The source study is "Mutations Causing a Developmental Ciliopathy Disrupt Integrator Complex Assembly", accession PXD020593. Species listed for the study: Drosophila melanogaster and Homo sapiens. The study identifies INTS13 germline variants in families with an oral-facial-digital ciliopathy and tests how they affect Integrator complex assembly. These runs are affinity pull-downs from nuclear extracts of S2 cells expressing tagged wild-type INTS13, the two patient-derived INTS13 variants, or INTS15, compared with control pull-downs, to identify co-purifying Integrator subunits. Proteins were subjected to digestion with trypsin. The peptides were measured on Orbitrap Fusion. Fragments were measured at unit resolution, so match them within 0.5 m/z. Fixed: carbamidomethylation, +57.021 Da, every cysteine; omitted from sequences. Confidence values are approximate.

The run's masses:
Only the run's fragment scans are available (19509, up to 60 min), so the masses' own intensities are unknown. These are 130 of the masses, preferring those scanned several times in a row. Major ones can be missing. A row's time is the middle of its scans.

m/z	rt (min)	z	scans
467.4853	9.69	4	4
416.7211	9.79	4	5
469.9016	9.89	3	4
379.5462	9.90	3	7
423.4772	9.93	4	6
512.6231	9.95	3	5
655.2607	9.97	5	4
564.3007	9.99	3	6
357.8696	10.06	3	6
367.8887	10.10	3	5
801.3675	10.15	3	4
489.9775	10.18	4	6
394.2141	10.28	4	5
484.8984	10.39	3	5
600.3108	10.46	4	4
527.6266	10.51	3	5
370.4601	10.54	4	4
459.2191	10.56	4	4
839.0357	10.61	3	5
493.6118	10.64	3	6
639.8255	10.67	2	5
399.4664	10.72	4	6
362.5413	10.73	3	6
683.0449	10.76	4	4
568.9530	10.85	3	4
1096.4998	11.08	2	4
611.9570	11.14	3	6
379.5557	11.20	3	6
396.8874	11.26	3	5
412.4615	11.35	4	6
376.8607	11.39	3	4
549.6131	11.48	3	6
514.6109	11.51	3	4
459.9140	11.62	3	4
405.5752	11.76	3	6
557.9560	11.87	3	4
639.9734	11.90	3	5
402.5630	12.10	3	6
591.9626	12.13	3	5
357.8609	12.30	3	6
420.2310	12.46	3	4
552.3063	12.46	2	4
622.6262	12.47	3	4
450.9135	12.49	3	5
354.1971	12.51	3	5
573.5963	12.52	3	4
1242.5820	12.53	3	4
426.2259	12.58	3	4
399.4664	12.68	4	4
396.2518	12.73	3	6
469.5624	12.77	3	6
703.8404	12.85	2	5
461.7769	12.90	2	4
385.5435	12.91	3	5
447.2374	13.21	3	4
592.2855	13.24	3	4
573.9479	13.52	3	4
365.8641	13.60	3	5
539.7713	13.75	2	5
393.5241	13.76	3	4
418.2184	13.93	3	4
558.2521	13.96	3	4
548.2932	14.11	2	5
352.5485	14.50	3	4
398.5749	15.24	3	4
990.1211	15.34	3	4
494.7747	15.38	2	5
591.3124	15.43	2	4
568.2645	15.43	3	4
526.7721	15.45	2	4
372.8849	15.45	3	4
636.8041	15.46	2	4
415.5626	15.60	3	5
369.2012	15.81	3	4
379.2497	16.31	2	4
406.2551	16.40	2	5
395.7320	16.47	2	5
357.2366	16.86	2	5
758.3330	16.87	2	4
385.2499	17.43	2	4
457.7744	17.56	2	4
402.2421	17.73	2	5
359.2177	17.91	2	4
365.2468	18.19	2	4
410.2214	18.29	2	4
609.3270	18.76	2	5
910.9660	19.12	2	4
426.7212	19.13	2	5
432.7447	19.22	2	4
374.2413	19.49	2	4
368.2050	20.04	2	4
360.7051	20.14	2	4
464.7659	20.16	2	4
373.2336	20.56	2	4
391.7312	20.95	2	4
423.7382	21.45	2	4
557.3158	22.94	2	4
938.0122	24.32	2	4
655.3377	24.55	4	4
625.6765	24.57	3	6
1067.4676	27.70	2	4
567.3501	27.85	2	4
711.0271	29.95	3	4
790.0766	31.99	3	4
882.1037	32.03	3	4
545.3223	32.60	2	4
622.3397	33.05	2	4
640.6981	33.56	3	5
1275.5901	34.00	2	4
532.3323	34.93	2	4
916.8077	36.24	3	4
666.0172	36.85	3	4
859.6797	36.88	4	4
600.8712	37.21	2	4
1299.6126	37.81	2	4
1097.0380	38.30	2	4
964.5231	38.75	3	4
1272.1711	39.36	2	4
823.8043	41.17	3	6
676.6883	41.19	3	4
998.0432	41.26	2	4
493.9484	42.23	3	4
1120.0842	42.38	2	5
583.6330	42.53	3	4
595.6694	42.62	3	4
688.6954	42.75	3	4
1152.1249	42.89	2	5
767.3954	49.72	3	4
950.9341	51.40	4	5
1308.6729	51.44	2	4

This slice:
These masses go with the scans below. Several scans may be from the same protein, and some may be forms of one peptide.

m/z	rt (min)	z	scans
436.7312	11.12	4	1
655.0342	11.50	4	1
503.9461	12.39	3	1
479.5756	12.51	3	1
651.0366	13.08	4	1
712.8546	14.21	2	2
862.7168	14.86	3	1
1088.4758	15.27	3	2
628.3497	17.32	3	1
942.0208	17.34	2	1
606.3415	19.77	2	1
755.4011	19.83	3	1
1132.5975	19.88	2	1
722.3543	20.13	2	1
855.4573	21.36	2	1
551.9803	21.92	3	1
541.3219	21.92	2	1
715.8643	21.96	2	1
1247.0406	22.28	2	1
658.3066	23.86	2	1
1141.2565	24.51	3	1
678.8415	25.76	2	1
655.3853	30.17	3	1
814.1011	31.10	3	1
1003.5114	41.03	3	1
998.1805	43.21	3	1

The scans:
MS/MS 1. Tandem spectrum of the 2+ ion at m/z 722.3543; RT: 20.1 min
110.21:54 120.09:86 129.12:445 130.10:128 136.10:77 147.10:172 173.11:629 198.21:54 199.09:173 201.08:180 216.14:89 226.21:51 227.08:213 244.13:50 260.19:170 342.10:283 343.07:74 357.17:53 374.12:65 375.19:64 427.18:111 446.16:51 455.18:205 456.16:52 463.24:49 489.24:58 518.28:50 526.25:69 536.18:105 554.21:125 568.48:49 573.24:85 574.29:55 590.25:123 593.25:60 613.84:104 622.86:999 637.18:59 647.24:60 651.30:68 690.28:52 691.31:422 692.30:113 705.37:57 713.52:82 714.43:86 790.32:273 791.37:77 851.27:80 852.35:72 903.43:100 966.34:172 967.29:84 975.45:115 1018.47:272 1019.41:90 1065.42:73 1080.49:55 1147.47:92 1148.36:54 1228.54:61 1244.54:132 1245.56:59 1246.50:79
Plausible peptides:
1) KSYVDAEDFELK [0.99]
From: Protein suppressor 2 of zeste (Su(z)2, P25172, Drosophila melanogaster)
Fragment annotation: 120.09 = imm. F; 129.12 = y1-H2O; 136.10 = imm. Y; 147.10 = y1; 198.21 = b2-H2O; 199.09 = b2-NH3; 216.14 = b2; 260.19 = y2; 518.28 = y4-H2O; 536.18 = y4; 593.25 = b5; 647.24 = b6-NH3; 651.30 = y5; 713.52 = parent-H2O++; 851.27 = y7; 966.34 = y8; 967.29 = y8 iso1; 1065.42 = y9; 1228.54 = y10

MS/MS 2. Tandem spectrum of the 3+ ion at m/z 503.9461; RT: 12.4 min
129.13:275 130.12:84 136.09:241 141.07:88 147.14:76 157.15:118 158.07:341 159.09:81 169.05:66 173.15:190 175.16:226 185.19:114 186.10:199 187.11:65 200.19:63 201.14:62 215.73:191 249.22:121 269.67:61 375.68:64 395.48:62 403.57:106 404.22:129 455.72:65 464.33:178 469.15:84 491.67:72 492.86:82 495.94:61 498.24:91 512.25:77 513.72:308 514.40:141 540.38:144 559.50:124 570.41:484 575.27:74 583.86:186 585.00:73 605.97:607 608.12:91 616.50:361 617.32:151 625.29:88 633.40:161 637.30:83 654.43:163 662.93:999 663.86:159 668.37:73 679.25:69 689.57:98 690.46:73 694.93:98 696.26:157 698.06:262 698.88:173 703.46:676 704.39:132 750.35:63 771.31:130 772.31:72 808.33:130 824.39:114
Plausible peptides:
1) NANALVRPQNASVR [0.99]
From: Protein suppressor 2 of zeste (Su(z)2, P25172, Drosophila melanogaster)
Fragment annotation: 157.15 = y1-H2O; 158.07 = a2; 169.05 = b2-NH3; 175.16 = y1; 186.10 = b2; 464.33 = y8++; 498.24 = parent-H2O+++; 513.72 = y9++; 570.41 = y10++; 575.27 = b11++; 605.97 = y11++; 662.93 = y12++; 668.37 = b13++; 771.31 = y7; 772.31 = y7 iso1

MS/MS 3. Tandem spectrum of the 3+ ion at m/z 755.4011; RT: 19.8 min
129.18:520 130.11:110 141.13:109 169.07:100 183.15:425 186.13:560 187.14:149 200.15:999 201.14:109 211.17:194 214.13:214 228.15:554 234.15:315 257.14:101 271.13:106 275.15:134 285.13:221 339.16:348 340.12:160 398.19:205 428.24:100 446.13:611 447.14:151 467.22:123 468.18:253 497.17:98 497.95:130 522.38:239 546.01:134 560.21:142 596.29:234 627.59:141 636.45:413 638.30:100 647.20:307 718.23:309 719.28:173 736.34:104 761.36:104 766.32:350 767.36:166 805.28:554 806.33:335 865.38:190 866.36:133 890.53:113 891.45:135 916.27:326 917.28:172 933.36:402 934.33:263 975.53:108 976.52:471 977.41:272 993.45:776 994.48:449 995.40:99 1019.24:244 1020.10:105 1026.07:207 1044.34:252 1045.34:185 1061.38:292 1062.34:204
Plausible peptides:
1) NIGLKPIEQPLQQSASNPDSK [0.99]
From: Protein suppressor 2 of zeste (Su(z)2, P25172, Drosophila melanogaster)
Fragment annotation: 228.15 = b2; 234.15 = y2; 257.14 = a3; 285.13 = b3; 398.19 = b4; 446.13 = y4; 447.14 = y4 iso1; 467.22 = y9++; 497.17 = b9++; 546.01 = b10++; 560.21 = y5; 636.45 = y12++; 647.20 = y6; 718.23 = y7; 719.28 = y7 iso1; 736.34 = b7; 805.28 = y8; 806.33 = y8 iso1; 865.38 = b8; 866.36 = b8 iso1; 916.27 = y9-NH3; 917.28 = y9-NH3 iso1; 933.36 = y9; 934.33 = y9 iso1; 975.53 = b9-H2O; 993.45 = b9; 994.48 = b9 iso1; 1019.24 = y19++; 1044.34 = y10-NH3; 1045.34 = y10-NH3 iso1; 1061.38 = y10; 1062.34 = y10 iso1

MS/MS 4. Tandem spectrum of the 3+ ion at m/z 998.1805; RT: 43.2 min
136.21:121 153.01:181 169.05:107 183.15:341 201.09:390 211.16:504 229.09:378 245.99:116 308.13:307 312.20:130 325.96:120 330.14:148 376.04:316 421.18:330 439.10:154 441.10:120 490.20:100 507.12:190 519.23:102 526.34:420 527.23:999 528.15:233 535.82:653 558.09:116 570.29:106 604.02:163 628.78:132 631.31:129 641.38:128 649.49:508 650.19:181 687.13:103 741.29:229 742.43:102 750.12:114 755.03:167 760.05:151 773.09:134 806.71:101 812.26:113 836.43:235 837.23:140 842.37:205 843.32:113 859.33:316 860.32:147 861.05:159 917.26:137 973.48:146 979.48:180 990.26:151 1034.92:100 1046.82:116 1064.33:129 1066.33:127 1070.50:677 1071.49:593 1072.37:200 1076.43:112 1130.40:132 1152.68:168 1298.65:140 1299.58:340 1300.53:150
Plausible peptides:
1) SCQMPTMPMPLPLPLPMPMTTIPAIVK [0.99]
From: Protein suppressor 2 of zeste (Su(z)2, P25172, Drosophila melanogaster)
Fragment annotation: 229.09 = y2-NH3; 245.99 = y2; 376.04 = b3; 507.12 = b4; 527.23 = y5; 528.15 = y5 iso1; 535.82 = y10++; 604.02 = b5; 687.13 = b6-H2O; 741.29 = y7; 742.43 = y7 iso1; 755.03 = y14++; 842.37 = y8; 843.32 = y8 iso1; 973.48 = y9; 1064.33 = b9; 1070.50 = y10; 1076.43 = b19++; 1298.65 = y12

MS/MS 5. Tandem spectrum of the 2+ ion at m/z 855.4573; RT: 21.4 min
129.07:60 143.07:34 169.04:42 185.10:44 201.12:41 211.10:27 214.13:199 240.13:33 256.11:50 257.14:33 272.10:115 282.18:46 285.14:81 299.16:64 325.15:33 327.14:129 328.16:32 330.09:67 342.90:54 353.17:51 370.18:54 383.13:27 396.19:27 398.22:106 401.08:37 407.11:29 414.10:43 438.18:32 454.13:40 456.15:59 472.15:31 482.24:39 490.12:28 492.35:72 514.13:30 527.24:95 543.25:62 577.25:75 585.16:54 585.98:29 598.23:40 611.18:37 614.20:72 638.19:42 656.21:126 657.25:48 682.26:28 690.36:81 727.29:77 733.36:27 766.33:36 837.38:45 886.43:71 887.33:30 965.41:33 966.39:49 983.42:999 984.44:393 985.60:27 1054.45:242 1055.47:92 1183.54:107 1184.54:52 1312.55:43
Plausible peptides:
1) AAALAEEAPPVLSSNAAK [0.99]
From: Protein suppressor 2 of zeste (Su(z)2, P25172, Drosophila melanogaster)
Fragment annotation: 129.07 = y1-H2O; 143.07 = b2; 201.12 = y2-NH3; 214.13 = b3; 272.10 = y3-NH3; 299.16 = a4; 327.14 = b4; 370.18 = a5; 398.22 = b5; 472.15 = y5-H2O; 490.12 = y5; 492.35 = y10++; 527.24 = b6; 577.25 = y6; 638.19 = b7-H2O; 656.21 = b7; 657.25 = b7 iso1; 690.36 = y7; 727.29 = b8; 886.43 = y9; 887.33 = y9 iso1; 965.41 = y10-H2O; 966.39 = y10-NH3; 983.42 = y10; 984.44 = y10 iso1; 1054.45 = y11; 1055.47 = y11 iso1; 1183.54 = y12; 1184.54 = y12 iso1; 1312.55 = y13

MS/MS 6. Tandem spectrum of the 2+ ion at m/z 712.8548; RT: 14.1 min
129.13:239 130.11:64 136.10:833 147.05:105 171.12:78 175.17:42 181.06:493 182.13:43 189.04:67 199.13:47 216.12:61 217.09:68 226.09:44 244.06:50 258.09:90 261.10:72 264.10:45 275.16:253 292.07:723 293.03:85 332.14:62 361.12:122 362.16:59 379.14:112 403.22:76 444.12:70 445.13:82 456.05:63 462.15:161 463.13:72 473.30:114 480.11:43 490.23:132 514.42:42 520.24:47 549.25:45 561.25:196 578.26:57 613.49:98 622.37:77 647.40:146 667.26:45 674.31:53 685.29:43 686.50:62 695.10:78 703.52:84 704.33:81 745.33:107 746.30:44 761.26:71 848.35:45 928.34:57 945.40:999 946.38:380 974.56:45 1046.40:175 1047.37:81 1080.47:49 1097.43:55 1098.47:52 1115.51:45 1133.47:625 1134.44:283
Plausible peptides:
1) YQSTPSSIASAANK [0.99]
From: Protein suppressor 2 of zeste (Su(z)2, P25172, Drosophila melanogaster)
Fragment annotation: 129.13 = y1-H2O; 147.05 = y1; 244.06 = y2-NH3; 261.10 = y2; 264.10 = a2; 275.16 = b2-NH3; 292.07 = b2; 332.14 = y3; 361.12 = b3-H2O; 379.14 = b3; 403.22 = y4; 462.15 = b4-H2O; 473.30 = y10++; 480.11 = b4; 490.23 = y5; 549.25 = a5; 561.25 = y6; 674.31 = y7; 761.26 = y8; 848.35 = y9; 928.34 = y10-NH3; 945.40 = y10; 946.38 = y10 iso1; 1046.40 = y11; 1047.37 = y11 iso1; 1115.51 = y12-H2O; 1133.47 = y12; 1134.44 = y12 iso1

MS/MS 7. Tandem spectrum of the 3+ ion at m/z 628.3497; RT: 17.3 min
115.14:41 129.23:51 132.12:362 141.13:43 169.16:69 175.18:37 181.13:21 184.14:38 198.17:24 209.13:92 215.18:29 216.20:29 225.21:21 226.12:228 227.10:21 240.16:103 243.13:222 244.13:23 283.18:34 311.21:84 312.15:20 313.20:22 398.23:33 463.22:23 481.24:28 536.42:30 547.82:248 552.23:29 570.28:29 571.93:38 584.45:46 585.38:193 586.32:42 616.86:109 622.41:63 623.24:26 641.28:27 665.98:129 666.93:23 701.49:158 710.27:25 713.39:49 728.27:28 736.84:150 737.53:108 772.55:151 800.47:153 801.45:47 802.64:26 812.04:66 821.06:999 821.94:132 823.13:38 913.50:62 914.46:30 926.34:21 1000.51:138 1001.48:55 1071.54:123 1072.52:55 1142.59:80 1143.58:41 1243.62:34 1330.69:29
Plausible peptides:
1) NQPAAASTAASISKPLTVR [0.99]
From: Protein suppressor 2 of zeste (Su(z)2, P25172, Drosophila melanogaster)
Fragment annotation: 175.18 = y1; 243.13 = b2; 536.42 = y10++; 547.82 = y17+++; 571.93 = y11++; 585.38 = y5; 586.32 = y5 iso1; 665.98 = y13++; 701.49 = y14++; 713.39 = y6; 736.84 = y15++; 772.55 = y16++; 800.47 = y7; 801.45 = y7 iso1; 821.06 = y17++; 913.50 = y8; 914.46 = y8 iso1; 1000.51 = y9; 1001.48 = y9 iso1; 1071.54 = y10; 1072.52 = y10 iso1; 1142.59 = y11; 1143.58 = y11 iso1; 1243.62 = y12; 1330.69 = y13

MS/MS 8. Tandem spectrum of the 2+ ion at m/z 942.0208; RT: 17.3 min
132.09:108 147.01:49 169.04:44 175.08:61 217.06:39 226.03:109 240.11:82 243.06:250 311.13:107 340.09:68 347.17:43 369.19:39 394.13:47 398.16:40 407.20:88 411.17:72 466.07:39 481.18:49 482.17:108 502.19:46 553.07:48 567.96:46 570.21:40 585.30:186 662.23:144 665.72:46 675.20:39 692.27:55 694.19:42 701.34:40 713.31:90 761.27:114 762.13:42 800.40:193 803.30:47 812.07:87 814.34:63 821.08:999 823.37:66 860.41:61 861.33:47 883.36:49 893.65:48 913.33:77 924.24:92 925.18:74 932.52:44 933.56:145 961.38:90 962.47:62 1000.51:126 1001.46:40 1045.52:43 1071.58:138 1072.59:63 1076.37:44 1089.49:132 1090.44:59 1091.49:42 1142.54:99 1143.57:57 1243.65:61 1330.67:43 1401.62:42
The same neutral mass as scan 7, at another charge and at about the same time. Recurring here: that scan's y9, y10, y11, y12, y13, y13++, y14++ and y17++.
Plausible peptides:
1) NQPAAASTAASISKPLTVR [0.99]
From: Protein suppressor 2 of zeste (Su(z)2, P25172, Drosophila melanogaster)
Fragment annotation: 175.08 = y1; 226.03 = b2-NH3; 243.06 = b2; 340.09 = b3; 394.13 = b4-NH3; 411.17 = b4; 482.17 = b5; 553.07 = b6; 585.30 = y5; 665.72 = y13++; 701.34 = y14++; 713.31 = y6 or a8; 800.40 = y7; 812.07 = y17-H2O++; 821.08 = y17++; 883.36 = b10; 1000.51 = y9; 1001.46 = y9 iso1; 1071.58 = y10; 1072.59 = y10 iso1; 1142.54 = y11; 1143.57 = y11 iso1; 1243.65 = y12; 1330.67 = y13

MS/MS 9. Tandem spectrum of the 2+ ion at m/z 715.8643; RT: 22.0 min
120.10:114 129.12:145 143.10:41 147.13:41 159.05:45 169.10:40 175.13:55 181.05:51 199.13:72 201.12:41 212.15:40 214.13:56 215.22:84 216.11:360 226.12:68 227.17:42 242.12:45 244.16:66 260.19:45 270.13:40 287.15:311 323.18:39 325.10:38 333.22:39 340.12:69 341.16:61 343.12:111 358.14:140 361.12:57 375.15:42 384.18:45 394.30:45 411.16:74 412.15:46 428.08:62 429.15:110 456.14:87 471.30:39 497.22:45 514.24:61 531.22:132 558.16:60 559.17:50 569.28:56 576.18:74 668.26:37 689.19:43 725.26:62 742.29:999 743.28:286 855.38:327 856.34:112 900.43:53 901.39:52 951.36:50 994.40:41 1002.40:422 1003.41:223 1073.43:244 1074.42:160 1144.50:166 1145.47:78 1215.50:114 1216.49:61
Plausible peptides:
1) SQAAAFLPNPQMR [0.99]
From: Protein suppressor 2 of zeste (Su(z)2, P25172, Drosophila melanogaster)
Fragment annotation: 120.10 = imm. F; 175.13 = y1; 199.13 = b2-NH3; 216.11 = b2; 270.13 = b3-NH3; 287.15 = b3; 340.12 = b4-H2O; 358.14 = b4; 411.16 = b5-H2O; 429.15 = b5; 514.24 = y4-NH3; 531.22 = y4; 558.16 = b6-H2O; 576.18 = b6; 689.19 = b7; 725.26 = y6-NH3; 742.29 = y6; 743.28 = y6 iso1; 855.38 = y7; 856.34 = y7 iso1; 900.43 = b9; 1002.40 = y8; 1003.41 = y8 iso1; 1073.43 = y9; 1074.42 = y9 iso1; 1144.50 = y10; 1145.47 = y10 iso1; 1215.50 = y11; 1216.49 = y11 iso1

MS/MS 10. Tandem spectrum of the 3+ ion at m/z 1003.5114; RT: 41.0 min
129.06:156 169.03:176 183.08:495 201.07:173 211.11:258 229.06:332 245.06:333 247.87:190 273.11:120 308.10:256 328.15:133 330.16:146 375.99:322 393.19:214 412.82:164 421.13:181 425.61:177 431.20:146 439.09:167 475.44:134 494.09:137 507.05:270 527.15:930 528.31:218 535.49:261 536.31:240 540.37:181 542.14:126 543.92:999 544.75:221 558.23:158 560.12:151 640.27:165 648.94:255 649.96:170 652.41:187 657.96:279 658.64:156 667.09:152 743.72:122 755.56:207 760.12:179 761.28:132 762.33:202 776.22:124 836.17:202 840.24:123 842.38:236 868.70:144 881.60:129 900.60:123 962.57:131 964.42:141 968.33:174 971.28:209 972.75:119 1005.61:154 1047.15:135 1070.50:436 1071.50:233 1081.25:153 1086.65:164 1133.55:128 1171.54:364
Plausible peptides:
1) SCQMPTMPMPLPLPLPM[+15.9949]PMTTIPAIVK [0.45]
2) SCQMPTMPMPLPLPLPMPM[+15.9949]TTIPAIVK [0.40]
Too few site-determining ions to place the modification firmly.
From: Protein suppressor 2 of zeste (Su(z)2, P25172, Drosophila melanogaster)
Fragment annotation (best match): 229.06 = y2-NH3; 247.87 = b2; 375.99 = b3; 507.05 = b4; 527.15 = y5; 528.31 = y5 iso1; 640.27 = y6; 657.96 = y12++; 836.17 = b7; 842.38 = y8; 1070.50 = y10; 1071.50 = y10 iso1

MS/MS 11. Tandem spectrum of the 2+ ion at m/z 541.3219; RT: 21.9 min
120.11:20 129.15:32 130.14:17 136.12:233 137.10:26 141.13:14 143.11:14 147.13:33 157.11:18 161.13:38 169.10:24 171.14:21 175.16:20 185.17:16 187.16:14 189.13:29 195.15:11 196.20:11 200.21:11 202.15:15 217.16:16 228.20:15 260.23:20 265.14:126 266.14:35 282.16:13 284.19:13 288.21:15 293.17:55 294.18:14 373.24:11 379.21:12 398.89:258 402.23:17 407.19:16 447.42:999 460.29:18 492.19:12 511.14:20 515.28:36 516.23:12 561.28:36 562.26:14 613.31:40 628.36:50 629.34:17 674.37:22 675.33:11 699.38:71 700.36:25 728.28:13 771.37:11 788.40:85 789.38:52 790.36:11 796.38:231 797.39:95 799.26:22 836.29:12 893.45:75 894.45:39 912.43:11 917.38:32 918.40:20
Plausible peptides:
1) TSPPALINLR [0.99]
From: Protein suppressor 2 of zeste (Su(z)2, P25172, Drosophila melanogaster)
Fragment annotation: 161.13 = a2; 171.14 = b2-H2O; 175.16 = y1; 189.13 = b2; 398.89 = y7++; 447.42 = y8++; 515.28 = y4; 516.23 = y4 iso1; 628.36 = y5; 629.34 = y5 iso1; 699.38 = y6; 700.36 = y6 iso1; 796.38 = y7; 797.39 = y7 iso1; 893.45 = y8; 894.45 = y8 iso1

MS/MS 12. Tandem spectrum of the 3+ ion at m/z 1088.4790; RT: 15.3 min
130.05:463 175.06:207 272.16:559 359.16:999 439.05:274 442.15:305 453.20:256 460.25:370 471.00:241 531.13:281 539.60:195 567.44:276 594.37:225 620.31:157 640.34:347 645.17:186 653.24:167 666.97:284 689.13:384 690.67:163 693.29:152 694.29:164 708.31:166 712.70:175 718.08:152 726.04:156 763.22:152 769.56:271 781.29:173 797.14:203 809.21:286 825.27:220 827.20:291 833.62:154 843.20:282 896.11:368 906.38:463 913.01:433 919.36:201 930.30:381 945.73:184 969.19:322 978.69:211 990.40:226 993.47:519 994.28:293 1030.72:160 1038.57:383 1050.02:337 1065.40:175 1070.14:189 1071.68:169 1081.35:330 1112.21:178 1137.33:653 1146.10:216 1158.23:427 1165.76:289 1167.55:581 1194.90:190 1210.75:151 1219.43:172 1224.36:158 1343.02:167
Plausible peptides:
1) VSTSNPGSLSPTNTSSSSSSSSSGSSGCSAATSPR [0.90]
From: Protein suppressor 2 of zeste (Su(z)2, P25172, Drosophila melanogaster)
Fragment annotation: 175.06 = y1; 272.16 = y2; 359.16 = y3; 460.25 = y4; 531.13 = y5; 689.13 = y7; 843.20 = b9; 906.38 = y9; 930.30 = b10; 993.47 = y10; 994.28 = y10 iso1; 1137.33 = y12; 1167.55 = y25++; 1224.36 = y13

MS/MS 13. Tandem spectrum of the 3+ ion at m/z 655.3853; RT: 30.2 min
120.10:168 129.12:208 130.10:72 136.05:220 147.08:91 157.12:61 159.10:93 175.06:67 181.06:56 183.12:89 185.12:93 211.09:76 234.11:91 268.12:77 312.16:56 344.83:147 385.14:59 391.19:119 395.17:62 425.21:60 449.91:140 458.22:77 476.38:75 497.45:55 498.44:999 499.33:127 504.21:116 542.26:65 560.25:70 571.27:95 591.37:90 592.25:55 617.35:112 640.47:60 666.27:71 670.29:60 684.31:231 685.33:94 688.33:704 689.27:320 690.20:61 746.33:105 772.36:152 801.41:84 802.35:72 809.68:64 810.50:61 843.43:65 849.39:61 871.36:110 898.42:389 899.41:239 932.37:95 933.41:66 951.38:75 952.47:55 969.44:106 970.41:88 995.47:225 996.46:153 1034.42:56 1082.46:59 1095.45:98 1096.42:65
Plausible peptides:
1) IKDLTLPTSPPLPPSLFK [0.99]
From: Protein suppressor 2 of zeste (Su(z)2, P25172, Drosophila melanogaster)
Fragment annotation: 120.10 = imm. F; 147.08 = y1; 344.83 = y6++; 391.19 = b7++; 449.91 = y8++; 498.44 = y9++; 571.27 = b5; 591.37 = y5; 666.27 = b6-H2O; 670.29 = y6-H2O; 684.31 = b6; 685.33 = b6 iso1; 688.33 = y6; 689.27 = y6 iso1; 801.41 = y7; 898.42 = y8; 899.41 = y8 iso1; 969.44 = b9; 995.47 = y9; 996.46 = y9 iso1; 1082.46 = y10

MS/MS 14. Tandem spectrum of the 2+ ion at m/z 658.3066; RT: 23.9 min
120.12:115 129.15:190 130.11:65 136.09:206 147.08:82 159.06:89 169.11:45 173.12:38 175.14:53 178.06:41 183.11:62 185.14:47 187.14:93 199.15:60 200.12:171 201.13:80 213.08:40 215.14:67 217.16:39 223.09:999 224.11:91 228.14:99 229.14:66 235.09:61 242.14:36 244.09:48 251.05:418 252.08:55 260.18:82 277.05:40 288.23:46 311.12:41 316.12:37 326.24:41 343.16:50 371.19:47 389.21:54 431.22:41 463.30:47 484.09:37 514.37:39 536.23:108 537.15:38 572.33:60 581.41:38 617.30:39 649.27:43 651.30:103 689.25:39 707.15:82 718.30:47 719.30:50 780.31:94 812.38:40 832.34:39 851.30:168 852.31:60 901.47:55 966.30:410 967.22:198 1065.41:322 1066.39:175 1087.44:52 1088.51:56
Relative to scan 1, this peptide measures about 128.10 Da lighter. Recurring here: that scan's y1, y2, y5, y7, y8 and y9.
Plausible peptides:
1) SYVDAEDFELK [0.99]
From: Protein suppressor 2 of zeste (Su(z)2, P25172, Drosophila melanogaster)
Fragment annotation: 120.12 = imm. F; 129.15 = y1-H2O; 136.09 = imm. Y; 147.08 = y1; 223.09 = a2; 242.14 = y2-H2O; 251.05 = b2; 260.18 = y2; 326.24 = y5++; 371.19 = y3-H2O; 389.21 = y3; 536.23 = y4 or b5; 649.27 = parent-H2O++; 651.30 = y5; 780.31 = y6 or b7; 851.30 = y7; 852.31 = y7 iso1; 966.30 = y8; 967.22 = y8 iso1; 1065.41 = y9; 1066.39 = y9 iso1

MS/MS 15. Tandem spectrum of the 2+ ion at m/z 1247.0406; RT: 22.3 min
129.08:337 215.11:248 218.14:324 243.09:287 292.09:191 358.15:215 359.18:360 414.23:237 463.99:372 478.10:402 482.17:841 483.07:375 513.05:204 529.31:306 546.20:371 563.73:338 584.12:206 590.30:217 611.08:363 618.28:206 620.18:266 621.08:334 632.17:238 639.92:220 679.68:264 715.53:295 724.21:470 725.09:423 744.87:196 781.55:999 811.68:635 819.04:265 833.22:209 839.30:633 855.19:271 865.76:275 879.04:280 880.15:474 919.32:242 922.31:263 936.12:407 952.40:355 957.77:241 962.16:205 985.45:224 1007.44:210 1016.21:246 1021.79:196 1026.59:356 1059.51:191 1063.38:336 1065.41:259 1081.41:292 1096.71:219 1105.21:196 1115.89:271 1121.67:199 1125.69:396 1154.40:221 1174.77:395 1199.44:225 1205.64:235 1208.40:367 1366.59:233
Plausible peptides:
1) LEDTSCSSSCSAQQLDLETYAK [0.99]
From: a variant or close relative of Protein suppressor 2 of zeste (Su(z)2, P25172, Drosophila melanogaster)
Fragment annotation: 129.08 = y1-H2O; 215.11 = a2; 218.14 = y2; 243.09 = b2; 358.15 = b3; 482.17 = y4; 546.20 = b5; 611.08 = y5; 724.21 = y6; 839.30 = y7; 880.15 = b8; 952.40 = y8; 1059.51 = y19-H2O++; 1208.40 = y10; 1366.59 = y12

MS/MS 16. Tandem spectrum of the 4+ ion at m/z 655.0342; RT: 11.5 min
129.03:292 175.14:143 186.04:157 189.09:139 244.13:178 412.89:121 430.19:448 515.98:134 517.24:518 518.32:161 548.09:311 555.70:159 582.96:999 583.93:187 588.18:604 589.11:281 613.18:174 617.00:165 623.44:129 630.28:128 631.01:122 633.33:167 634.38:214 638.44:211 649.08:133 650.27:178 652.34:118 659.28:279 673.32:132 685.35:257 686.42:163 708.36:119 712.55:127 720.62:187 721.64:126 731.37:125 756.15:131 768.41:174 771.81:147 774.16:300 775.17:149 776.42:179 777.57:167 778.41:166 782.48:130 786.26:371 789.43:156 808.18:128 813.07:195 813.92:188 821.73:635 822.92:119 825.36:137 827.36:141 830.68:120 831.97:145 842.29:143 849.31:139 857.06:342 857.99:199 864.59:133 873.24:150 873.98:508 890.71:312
Plausible peptides:
1) MHLQNTHNTM[+15.9949]ESNAAM[+15.9949]DAASPASR [0.55]
2) M[+15.9949]HLQNTHNTM[+15.9949]ESNAAMDAASPASR [0.30]
3) M[+15.9949]HLQNTHNTMESNAAM[+15.9949]DAASPASR [0.15]
Too few site-determining ions to place the modification firmly.
From: Protein suppressor 2 of zeste (Su(z)2, P25172, Drosophila melanogaster)
Fragment annotation (best match): 175.14 = y1; 244.13 = y2-H2O; 430.19 = y4; 517.24 = y5; 518.32 = y5 iso1; 588.18 = y6; 589.11 = y6 iso1; 659.28 = y7; 774.16 = y8; 775.17 = y8 iso1; 786.26 = b22+++; 821.73 = y16++; 849.31 = b15++

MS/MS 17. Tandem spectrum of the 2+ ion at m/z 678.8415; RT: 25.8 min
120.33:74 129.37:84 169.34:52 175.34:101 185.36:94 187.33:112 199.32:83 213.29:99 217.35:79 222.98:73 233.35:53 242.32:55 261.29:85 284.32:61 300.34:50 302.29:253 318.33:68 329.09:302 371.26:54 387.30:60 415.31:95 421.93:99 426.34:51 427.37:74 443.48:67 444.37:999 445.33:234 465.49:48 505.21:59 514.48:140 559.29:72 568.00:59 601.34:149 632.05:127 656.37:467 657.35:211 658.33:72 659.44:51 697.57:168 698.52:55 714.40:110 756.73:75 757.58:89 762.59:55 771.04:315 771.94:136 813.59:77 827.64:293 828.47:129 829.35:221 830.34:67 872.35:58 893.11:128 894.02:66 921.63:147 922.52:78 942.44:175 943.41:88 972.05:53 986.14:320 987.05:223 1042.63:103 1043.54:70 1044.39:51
Plausible peptides:
1) DADILDLSANPGR [0.99]
From: Protein suppressor 2 of zeste (Su(z)2, P25172, Drosophila melanogaster)
Fragment annotation: 175.34 = y1; 187.33 = b2; 302.29 = b3; 329.09 = y3; 387.30 = a4; 415.31 = b4 or y8++; 426.34 = y4-NH3; 514.48 = y5; 601.34 = y6; 714.40 = y7; 829.35 = y8; 830.34 = y8 iso1; 942.44 = y9; 943.41 = y9 iso1

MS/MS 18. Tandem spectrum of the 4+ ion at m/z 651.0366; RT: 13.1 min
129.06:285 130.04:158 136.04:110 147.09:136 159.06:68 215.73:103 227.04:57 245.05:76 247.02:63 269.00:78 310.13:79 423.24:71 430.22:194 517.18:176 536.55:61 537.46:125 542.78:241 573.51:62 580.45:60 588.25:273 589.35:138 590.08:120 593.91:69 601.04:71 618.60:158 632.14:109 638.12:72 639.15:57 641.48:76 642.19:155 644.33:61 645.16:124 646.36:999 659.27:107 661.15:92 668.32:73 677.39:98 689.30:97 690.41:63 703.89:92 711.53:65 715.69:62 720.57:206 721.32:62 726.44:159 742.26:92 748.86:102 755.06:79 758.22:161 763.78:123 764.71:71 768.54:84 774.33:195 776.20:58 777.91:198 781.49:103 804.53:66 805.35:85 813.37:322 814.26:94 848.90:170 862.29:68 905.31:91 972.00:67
Plausible peptides:
1) M[+15.9949]HLQNTHNTMESNAAMDAASPASR [0.55]
2) MHLQNTHNTM[+15.9949]ESNAAMDAASPASR [0.45]
Too few site-determining ions to place the modification firmly.
From: Protein suppressor 2 of zeste (Su(z)2, P25172, Drosophila melanogaster)
Fragment annotation (best match): 215.73 = y4++; 245.05 = y2-NH3; 430.22 = y4; 517.18 = y5; 542.78 = b14+++; 588.25 = y6; 589.35 = y6 iso1; 646.36 = parent-H2O++++; 659.27 = y7; 677.39 = b11++; 689.30 = y14++; 755.06 = y15++; 774.33 = y8; 777.91 = b13++; 805.35 = y16++; 813.37 = b14++; 848.90 = b15++; 862.29 = y17++; 905.31 = y9; 972.00 = b17++

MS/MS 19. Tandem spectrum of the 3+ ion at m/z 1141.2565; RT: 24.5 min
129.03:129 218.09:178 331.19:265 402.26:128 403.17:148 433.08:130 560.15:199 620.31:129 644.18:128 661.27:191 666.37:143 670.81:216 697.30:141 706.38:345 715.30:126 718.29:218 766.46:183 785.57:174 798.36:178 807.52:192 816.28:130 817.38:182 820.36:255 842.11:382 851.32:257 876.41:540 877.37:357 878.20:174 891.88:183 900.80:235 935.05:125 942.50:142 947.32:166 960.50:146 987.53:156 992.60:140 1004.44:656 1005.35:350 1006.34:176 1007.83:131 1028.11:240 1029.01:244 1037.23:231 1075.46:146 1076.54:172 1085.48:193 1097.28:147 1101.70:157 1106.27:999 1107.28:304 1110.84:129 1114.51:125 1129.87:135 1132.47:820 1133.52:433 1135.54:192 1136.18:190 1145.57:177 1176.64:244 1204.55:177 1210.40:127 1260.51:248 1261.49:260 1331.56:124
Plausible peptides:
1) EFRPAVQSAVTATATTSVTTAAGAGAGAGTGTGTALAK [0.90]
From: Protein suppressor 2 of zeste (Su(z)2, P25172, Drosophila melanogaster)
Fragment annotation: 129.03 = y1-H2O; 218.09 = y2; 331.19 = y3; 402.26 = y4; 433.08 = b3; 560.15 = y6; 661.27 = y7; 666.37 = y17++; 715.30 = b14++; 718.29 = y8; 816.28 = b16++; 876.41 = y10; 877.37 = y10 iso1; 947.32 = y11; 1004.44 = y12; 1005.35 = y12 iso1; 1075.46 = y13; 1085.48 = b10; 1114.51 = y14-H2O; 1132.47 = y14; 1133.52 = y14 iso1; 1145.57 = b24++; 1260.51 = y16; 1331.56 = y17

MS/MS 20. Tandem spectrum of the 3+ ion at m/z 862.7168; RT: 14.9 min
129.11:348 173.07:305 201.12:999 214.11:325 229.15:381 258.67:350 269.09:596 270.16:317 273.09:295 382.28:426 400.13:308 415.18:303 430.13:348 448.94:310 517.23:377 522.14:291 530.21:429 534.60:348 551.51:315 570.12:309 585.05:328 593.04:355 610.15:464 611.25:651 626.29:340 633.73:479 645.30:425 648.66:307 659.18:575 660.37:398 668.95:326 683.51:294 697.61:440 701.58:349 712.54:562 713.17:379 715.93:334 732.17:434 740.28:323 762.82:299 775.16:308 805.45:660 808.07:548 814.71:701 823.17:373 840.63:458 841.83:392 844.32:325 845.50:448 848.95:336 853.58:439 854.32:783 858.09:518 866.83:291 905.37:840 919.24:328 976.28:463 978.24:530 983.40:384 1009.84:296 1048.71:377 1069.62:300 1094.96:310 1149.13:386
Plausible peptides:
1) MHLQNTHNTMESNAAMDAASPASR picked at isotope +1 [0.90]
From: Protein suppressor 2 of zeste (Su(z)2, P25172, Drosophila melanogaster)
Fragment annotation: 269.09 = b2; 430.13 = y4; 517.23 = y5; 659.18 = y7; 713.17 = b12++; 805.45 = y16++ or b14++; 840.63 = b15++; 905.37 = y9; 976.28 = y10 or b8

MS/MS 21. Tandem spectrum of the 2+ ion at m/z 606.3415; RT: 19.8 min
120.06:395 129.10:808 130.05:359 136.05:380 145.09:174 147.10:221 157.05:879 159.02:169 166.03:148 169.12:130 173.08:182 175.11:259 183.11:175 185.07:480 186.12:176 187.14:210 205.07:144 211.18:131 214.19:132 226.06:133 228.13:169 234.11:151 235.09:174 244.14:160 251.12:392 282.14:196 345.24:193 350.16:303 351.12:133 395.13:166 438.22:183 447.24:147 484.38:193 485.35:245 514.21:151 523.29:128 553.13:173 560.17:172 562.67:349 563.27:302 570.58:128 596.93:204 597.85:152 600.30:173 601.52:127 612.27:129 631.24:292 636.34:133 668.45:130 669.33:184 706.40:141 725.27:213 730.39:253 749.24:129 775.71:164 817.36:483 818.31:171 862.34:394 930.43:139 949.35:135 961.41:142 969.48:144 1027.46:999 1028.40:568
Plausible peptides:
1) SPPLSVALSGQR [0.99]
From: Protein suppressor 2 of zeste (Su(z)2, P25172, Drosophila melanogaster)
Fragment annotation: 157.05 = a2; 175.11 = y1; 185.07 = b2; 282.14 = b3; 395.13 = b4; 447.24 = y4; 560.17 = y5; 562.67 = y11++; 631.24 = y6; 730.39 = y7; 817.36 = y8; 818.31 = y8 iso1; 930.43 = y9; 1027.46 = y10; 1028.40 = y10 iso1

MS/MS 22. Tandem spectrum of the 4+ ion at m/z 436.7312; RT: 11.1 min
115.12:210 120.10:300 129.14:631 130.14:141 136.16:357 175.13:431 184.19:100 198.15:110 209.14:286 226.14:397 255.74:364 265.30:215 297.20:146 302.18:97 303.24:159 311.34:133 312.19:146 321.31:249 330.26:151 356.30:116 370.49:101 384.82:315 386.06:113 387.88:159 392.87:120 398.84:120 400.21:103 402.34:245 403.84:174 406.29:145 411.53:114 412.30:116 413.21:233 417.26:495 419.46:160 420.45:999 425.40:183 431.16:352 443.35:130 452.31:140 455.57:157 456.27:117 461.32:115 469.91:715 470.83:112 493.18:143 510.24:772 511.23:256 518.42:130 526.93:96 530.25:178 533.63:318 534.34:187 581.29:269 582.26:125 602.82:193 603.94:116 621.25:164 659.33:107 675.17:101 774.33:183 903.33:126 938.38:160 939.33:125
Plausible peptides:
1) KPNSGHFAVPQAPTHR [0.99]
From: Protein suppressor 2 of zeste (Su(z)2, P25172, Drosophila melanogaster)
Fragment annotation: 120.10 = imm. F; 175.13 = y1; 198.15 = a2; 209.14 = b2-NH3; 226.14 = b2; 255.74 = y4++; 311.34 = b6++; 312.19 = y2; 384.82 = b7++; 403.84 = y7++; 413.21 = y3; 420.45 = b8++; 456.27 = a5; 469.91 = b9++; 510.24 = y4; 511.23 = y4 iso1; 518.42 = b10++; 581.29 = y5; 621.25 = b6; 659.33 = y12++; 938.38 = b9

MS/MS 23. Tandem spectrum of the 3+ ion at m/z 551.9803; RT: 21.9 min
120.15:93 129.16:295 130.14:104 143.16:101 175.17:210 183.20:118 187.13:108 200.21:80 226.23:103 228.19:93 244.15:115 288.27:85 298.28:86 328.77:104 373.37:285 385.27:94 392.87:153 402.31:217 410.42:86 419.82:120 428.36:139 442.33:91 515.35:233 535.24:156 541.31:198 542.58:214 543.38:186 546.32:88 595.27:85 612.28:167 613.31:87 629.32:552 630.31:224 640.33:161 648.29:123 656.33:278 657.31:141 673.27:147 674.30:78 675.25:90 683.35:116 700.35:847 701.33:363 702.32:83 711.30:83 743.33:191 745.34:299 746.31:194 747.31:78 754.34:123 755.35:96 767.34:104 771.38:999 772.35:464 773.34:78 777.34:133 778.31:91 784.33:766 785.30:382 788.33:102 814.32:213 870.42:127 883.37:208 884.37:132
Plausible peptides:
1) KPTTIDQVAANLNIR [0.99]
From: Protein suppressor 2 of zeste (Su(z)2, P25172, Drosophila melanogaster)
Fragment annotation: 175.17 = y1; 288.27 = y2; 328.77 = b6++; 392.87 = b7++; 402.31 = y3; 442.33 = b8++; 515.35 = y4; 541.31 = b5; 612.28 = y5-NH3; 613.31 = y5-NH3 iso1; 629.32 = y5; 630.31 = y5 iso1; 656.33 = b6; 657.31 = b6 iso1; 683.35 = y6-NH3; 700.35 = y6; 701.33 = y6 iso1; 754.34 = y7-NH3 or y14-H2O++; 771.38 = y7; 772.35 = y7 iso1; 784.33 = b7; 785.30 = b7 iso1; 870.42 = y8; 883.37 = b8; 884.37 = b8 iso1

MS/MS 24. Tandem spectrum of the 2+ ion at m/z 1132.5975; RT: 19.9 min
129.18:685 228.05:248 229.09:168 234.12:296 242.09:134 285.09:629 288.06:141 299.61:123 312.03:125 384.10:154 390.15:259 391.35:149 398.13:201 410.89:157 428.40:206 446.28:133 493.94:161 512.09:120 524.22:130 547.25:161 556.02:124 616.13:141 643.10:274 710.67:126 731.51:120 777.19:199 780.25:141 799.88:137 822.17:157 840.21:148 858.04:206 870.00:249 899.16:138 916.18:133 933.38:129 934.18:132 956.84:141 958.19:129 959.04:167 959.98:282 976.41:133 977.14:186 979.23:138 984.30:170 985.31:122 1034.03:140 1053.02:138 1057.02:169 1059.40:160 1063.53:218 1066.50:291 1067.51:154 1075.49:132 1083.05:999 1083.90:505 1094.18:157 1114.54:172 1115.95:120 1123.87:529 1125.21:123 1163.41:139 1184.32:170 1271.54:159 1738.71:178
Same neutral mass as scan 3, at another charge and at about the same time. Recurring here: that scan's b2, b3, b4, y2, y4 and y9.
Plausible peptides:
1) NIGLKPIEQPLQQSASNPDSK [0.99]
From: Protein suppressor 2 of zeste (Su(z)2, P25172, Drosophila melanogaster)
Fragment annotation: 129.18 = y1-H2O; 228.05 = b2; 234.12 = y2; 285.09 = b3; 398.13 = b4; 446.28 = y4; 870.00 = y16++; 933.38 = y9; 934.18 = y17++; 976.41 = b9-NH3; 1075.49 = y20++; 1123.87 = parent-H2O++; 1271.54 = y12; 1738.71 = y16

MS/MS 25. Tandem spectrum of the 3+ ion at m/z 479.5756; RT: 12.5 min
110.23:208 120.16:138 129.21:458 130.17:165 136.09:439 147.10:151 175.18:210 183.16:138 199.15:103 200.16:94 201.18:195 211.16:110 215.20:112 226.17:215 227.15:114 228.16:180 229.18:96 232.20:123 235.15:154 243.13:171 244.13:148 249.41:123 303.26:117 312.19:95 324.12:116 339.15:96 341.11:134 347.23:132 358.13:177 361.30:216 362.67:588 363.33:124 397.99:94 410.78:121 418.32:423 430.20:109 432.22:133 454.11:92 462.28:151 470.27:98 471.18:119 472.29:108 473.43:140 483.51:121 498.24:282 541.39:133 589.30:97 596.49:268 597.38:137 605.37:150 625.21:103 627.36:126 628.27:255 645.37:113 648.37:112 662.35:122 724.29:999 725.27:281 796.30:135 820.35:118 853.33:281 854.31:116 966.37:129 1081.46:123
Plausible peptides:
1) INQDIEPEHSVR [0.99]
From: Protein suppressor 2 of zeste (Su(z)2, P25172, Drosophila melanogaster)
Fragment annotation: 110.23 = imm. H; 175.18 = y1; 211.16 = b2-NH3; 228.16 = b2; 339.15 = b3-NH3; 361.30 = y3; 362.67 = y6++; 418.32 = y7-H2O++; 454.11 = b4-NH3; 470.27 = b8++; 471.18 = b4; 498.24 = y4; 541.39 = y9++; 605.37 = y10++; 627.36 = y5; 662.35 = y11++; 724.29 = y6; 725.27 = y6 iso1; 853.33 = y7; 854.31 = y7 iso1; 966.37 = y8; 1081.46 = y9

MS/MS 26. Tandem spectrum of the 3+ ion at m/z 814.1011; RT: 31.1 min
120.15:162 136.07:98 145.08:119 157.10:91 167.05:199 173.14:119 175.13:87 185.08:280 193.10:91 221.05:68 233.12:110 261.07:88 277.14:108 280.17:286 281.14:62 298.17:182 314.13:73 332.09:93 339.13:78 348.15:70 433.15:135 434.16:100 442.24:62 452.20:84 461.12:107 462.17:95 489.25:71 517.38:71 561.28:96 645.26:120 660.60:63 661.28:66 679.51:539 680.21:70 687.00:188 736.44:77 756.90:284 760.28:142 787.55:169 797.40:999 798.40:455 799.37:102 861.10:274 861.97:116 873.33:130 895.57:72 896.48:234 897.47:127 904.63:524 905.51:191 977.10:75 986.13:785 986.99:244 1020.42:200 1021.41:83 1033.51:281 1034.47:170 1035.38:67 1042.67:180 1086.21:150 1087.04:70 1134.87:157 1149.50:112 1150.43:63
Plausible peptides:
1) ATPSIYSFSEPNIHVPALEIVR [0.99]
From: Protein suppressor 2 of zeste (Su(z)2, P25172, Drosophila melanogaster)
Fragment annotation: 120.15 = imm. F; 136.07 = imm. Y; 145.08 = a2; 157.10 = y1-H2O; 173.14 = b2; 175.13 = y1; 339.13 = b4-H2O; 442.24 = a5; 452.20 = b5-H2O; 517.38 = y9++; 679.51 = y12++; 756.90 = y20+++; 787.55 = y14++; 797.40 = y7; 798.40 = y7 iso1; 861.10 = y15++; 895.57 = y16-H2O++; 896.48 = y8; 897.47 = y8 iso1; 904.63 = y16++; 977.10 = y17-H2O++; 986.13 = y17++; 1033.51 = y9; 1034.47 = y9 iso1; 1042.67 = y18++; 1086.21 = y19++; 1134.87 = y20++

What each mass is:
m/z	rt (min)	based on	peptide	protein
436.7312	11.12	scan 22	KPNSGHFAVPQAPTHR	Su(z)2
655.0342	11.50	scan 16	MHLQNTHNTM[+15.9949]ESNAAM[+15.9949]DAASPASR (site uncertain)	Su(z)2
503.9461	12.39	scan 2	NANALVRPQNASVR	Su(z)2
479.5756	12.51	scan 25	INQDIEPEHSVR	Su(z)2
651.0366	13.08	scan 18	M[+15.9949]HLQNTHNTMESNAAMDAASPASR (site uncertain)	Su(z)2
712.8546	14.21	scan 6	YQSTPSSIASAANK	Su(z)2
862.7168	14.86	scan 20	MHLQNTHNTMESNAAMDAASPASR picked at isotope +1	Su(z)2
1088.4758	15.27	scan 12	VSTSNPGSLSPTNTSSSSSSSSSGSSGCSAATSPR	Su(z)2
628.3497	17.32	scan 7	NQPAAASTAASISKPLTVR	Su(z)2
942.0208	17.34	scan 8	NQPAAASTAASISKPLTVR	Su(z)2
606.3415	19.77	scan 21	SPPLSVALSGQR	Su(z)2
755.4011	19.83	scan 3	NIGLKPIEQPLQQSASNPDSK	Su(z)2
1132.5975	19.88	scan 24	NIGLKPIEQPLQQSASNPDSK	Su(z)2
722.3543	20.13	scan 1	KSYVDAEDFELK	Su(z)2
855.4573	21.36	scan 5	AAALAEEAPPVLSSNAAK	Su(z)2
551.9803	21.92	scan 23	KPTTIDQVAANLNIR	Su(z)2
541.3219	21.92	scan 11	TSPPALINLR	Su(z)2
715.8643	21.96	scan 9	SQAAAFLPNPQMR	Su(z)2
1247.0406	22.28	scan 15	LEDTSCSSSCSAQQLDLETYAK	a variant or close relative of Su(z)2
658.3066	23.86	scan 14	SYVDAEDFELK	Su(z)2
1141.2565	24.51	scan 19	EFRPAVQSAVTATATTSVTTAAGAGAGAGTGTGTALAK	Su(z)2
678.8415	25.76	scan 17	DADILDLSANPGR	Su(z)2
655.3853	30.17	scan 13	IKDLTLPTSPPLPPSLFK	Su(z)2
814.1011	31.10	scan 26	ATPSIYSFSEPNIHVPALEIVR	Su(z)2
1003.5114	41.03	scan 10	SCQMPTMPMPLPLPLPM[+15.9949]PMTTIPAIVK (site uncertain)	Su(z)2
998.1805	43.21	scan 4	SCQMPTMPMPLPLPLPMPMTTIPAIVK	Su(z)2

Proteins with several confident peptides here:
- Scans 1, 2, 3, 4, 5, 6, 7, 8, 9, 10, 11, 12, 13, 14, 15, 16, 17, 18, 19, 20, 21, 22, 23, 24, 25 and 26: 21 peptides of Protein suppressor 2 of zeste (Su(z)2, P25172, Drosophila melanogaster) or of its close relatives.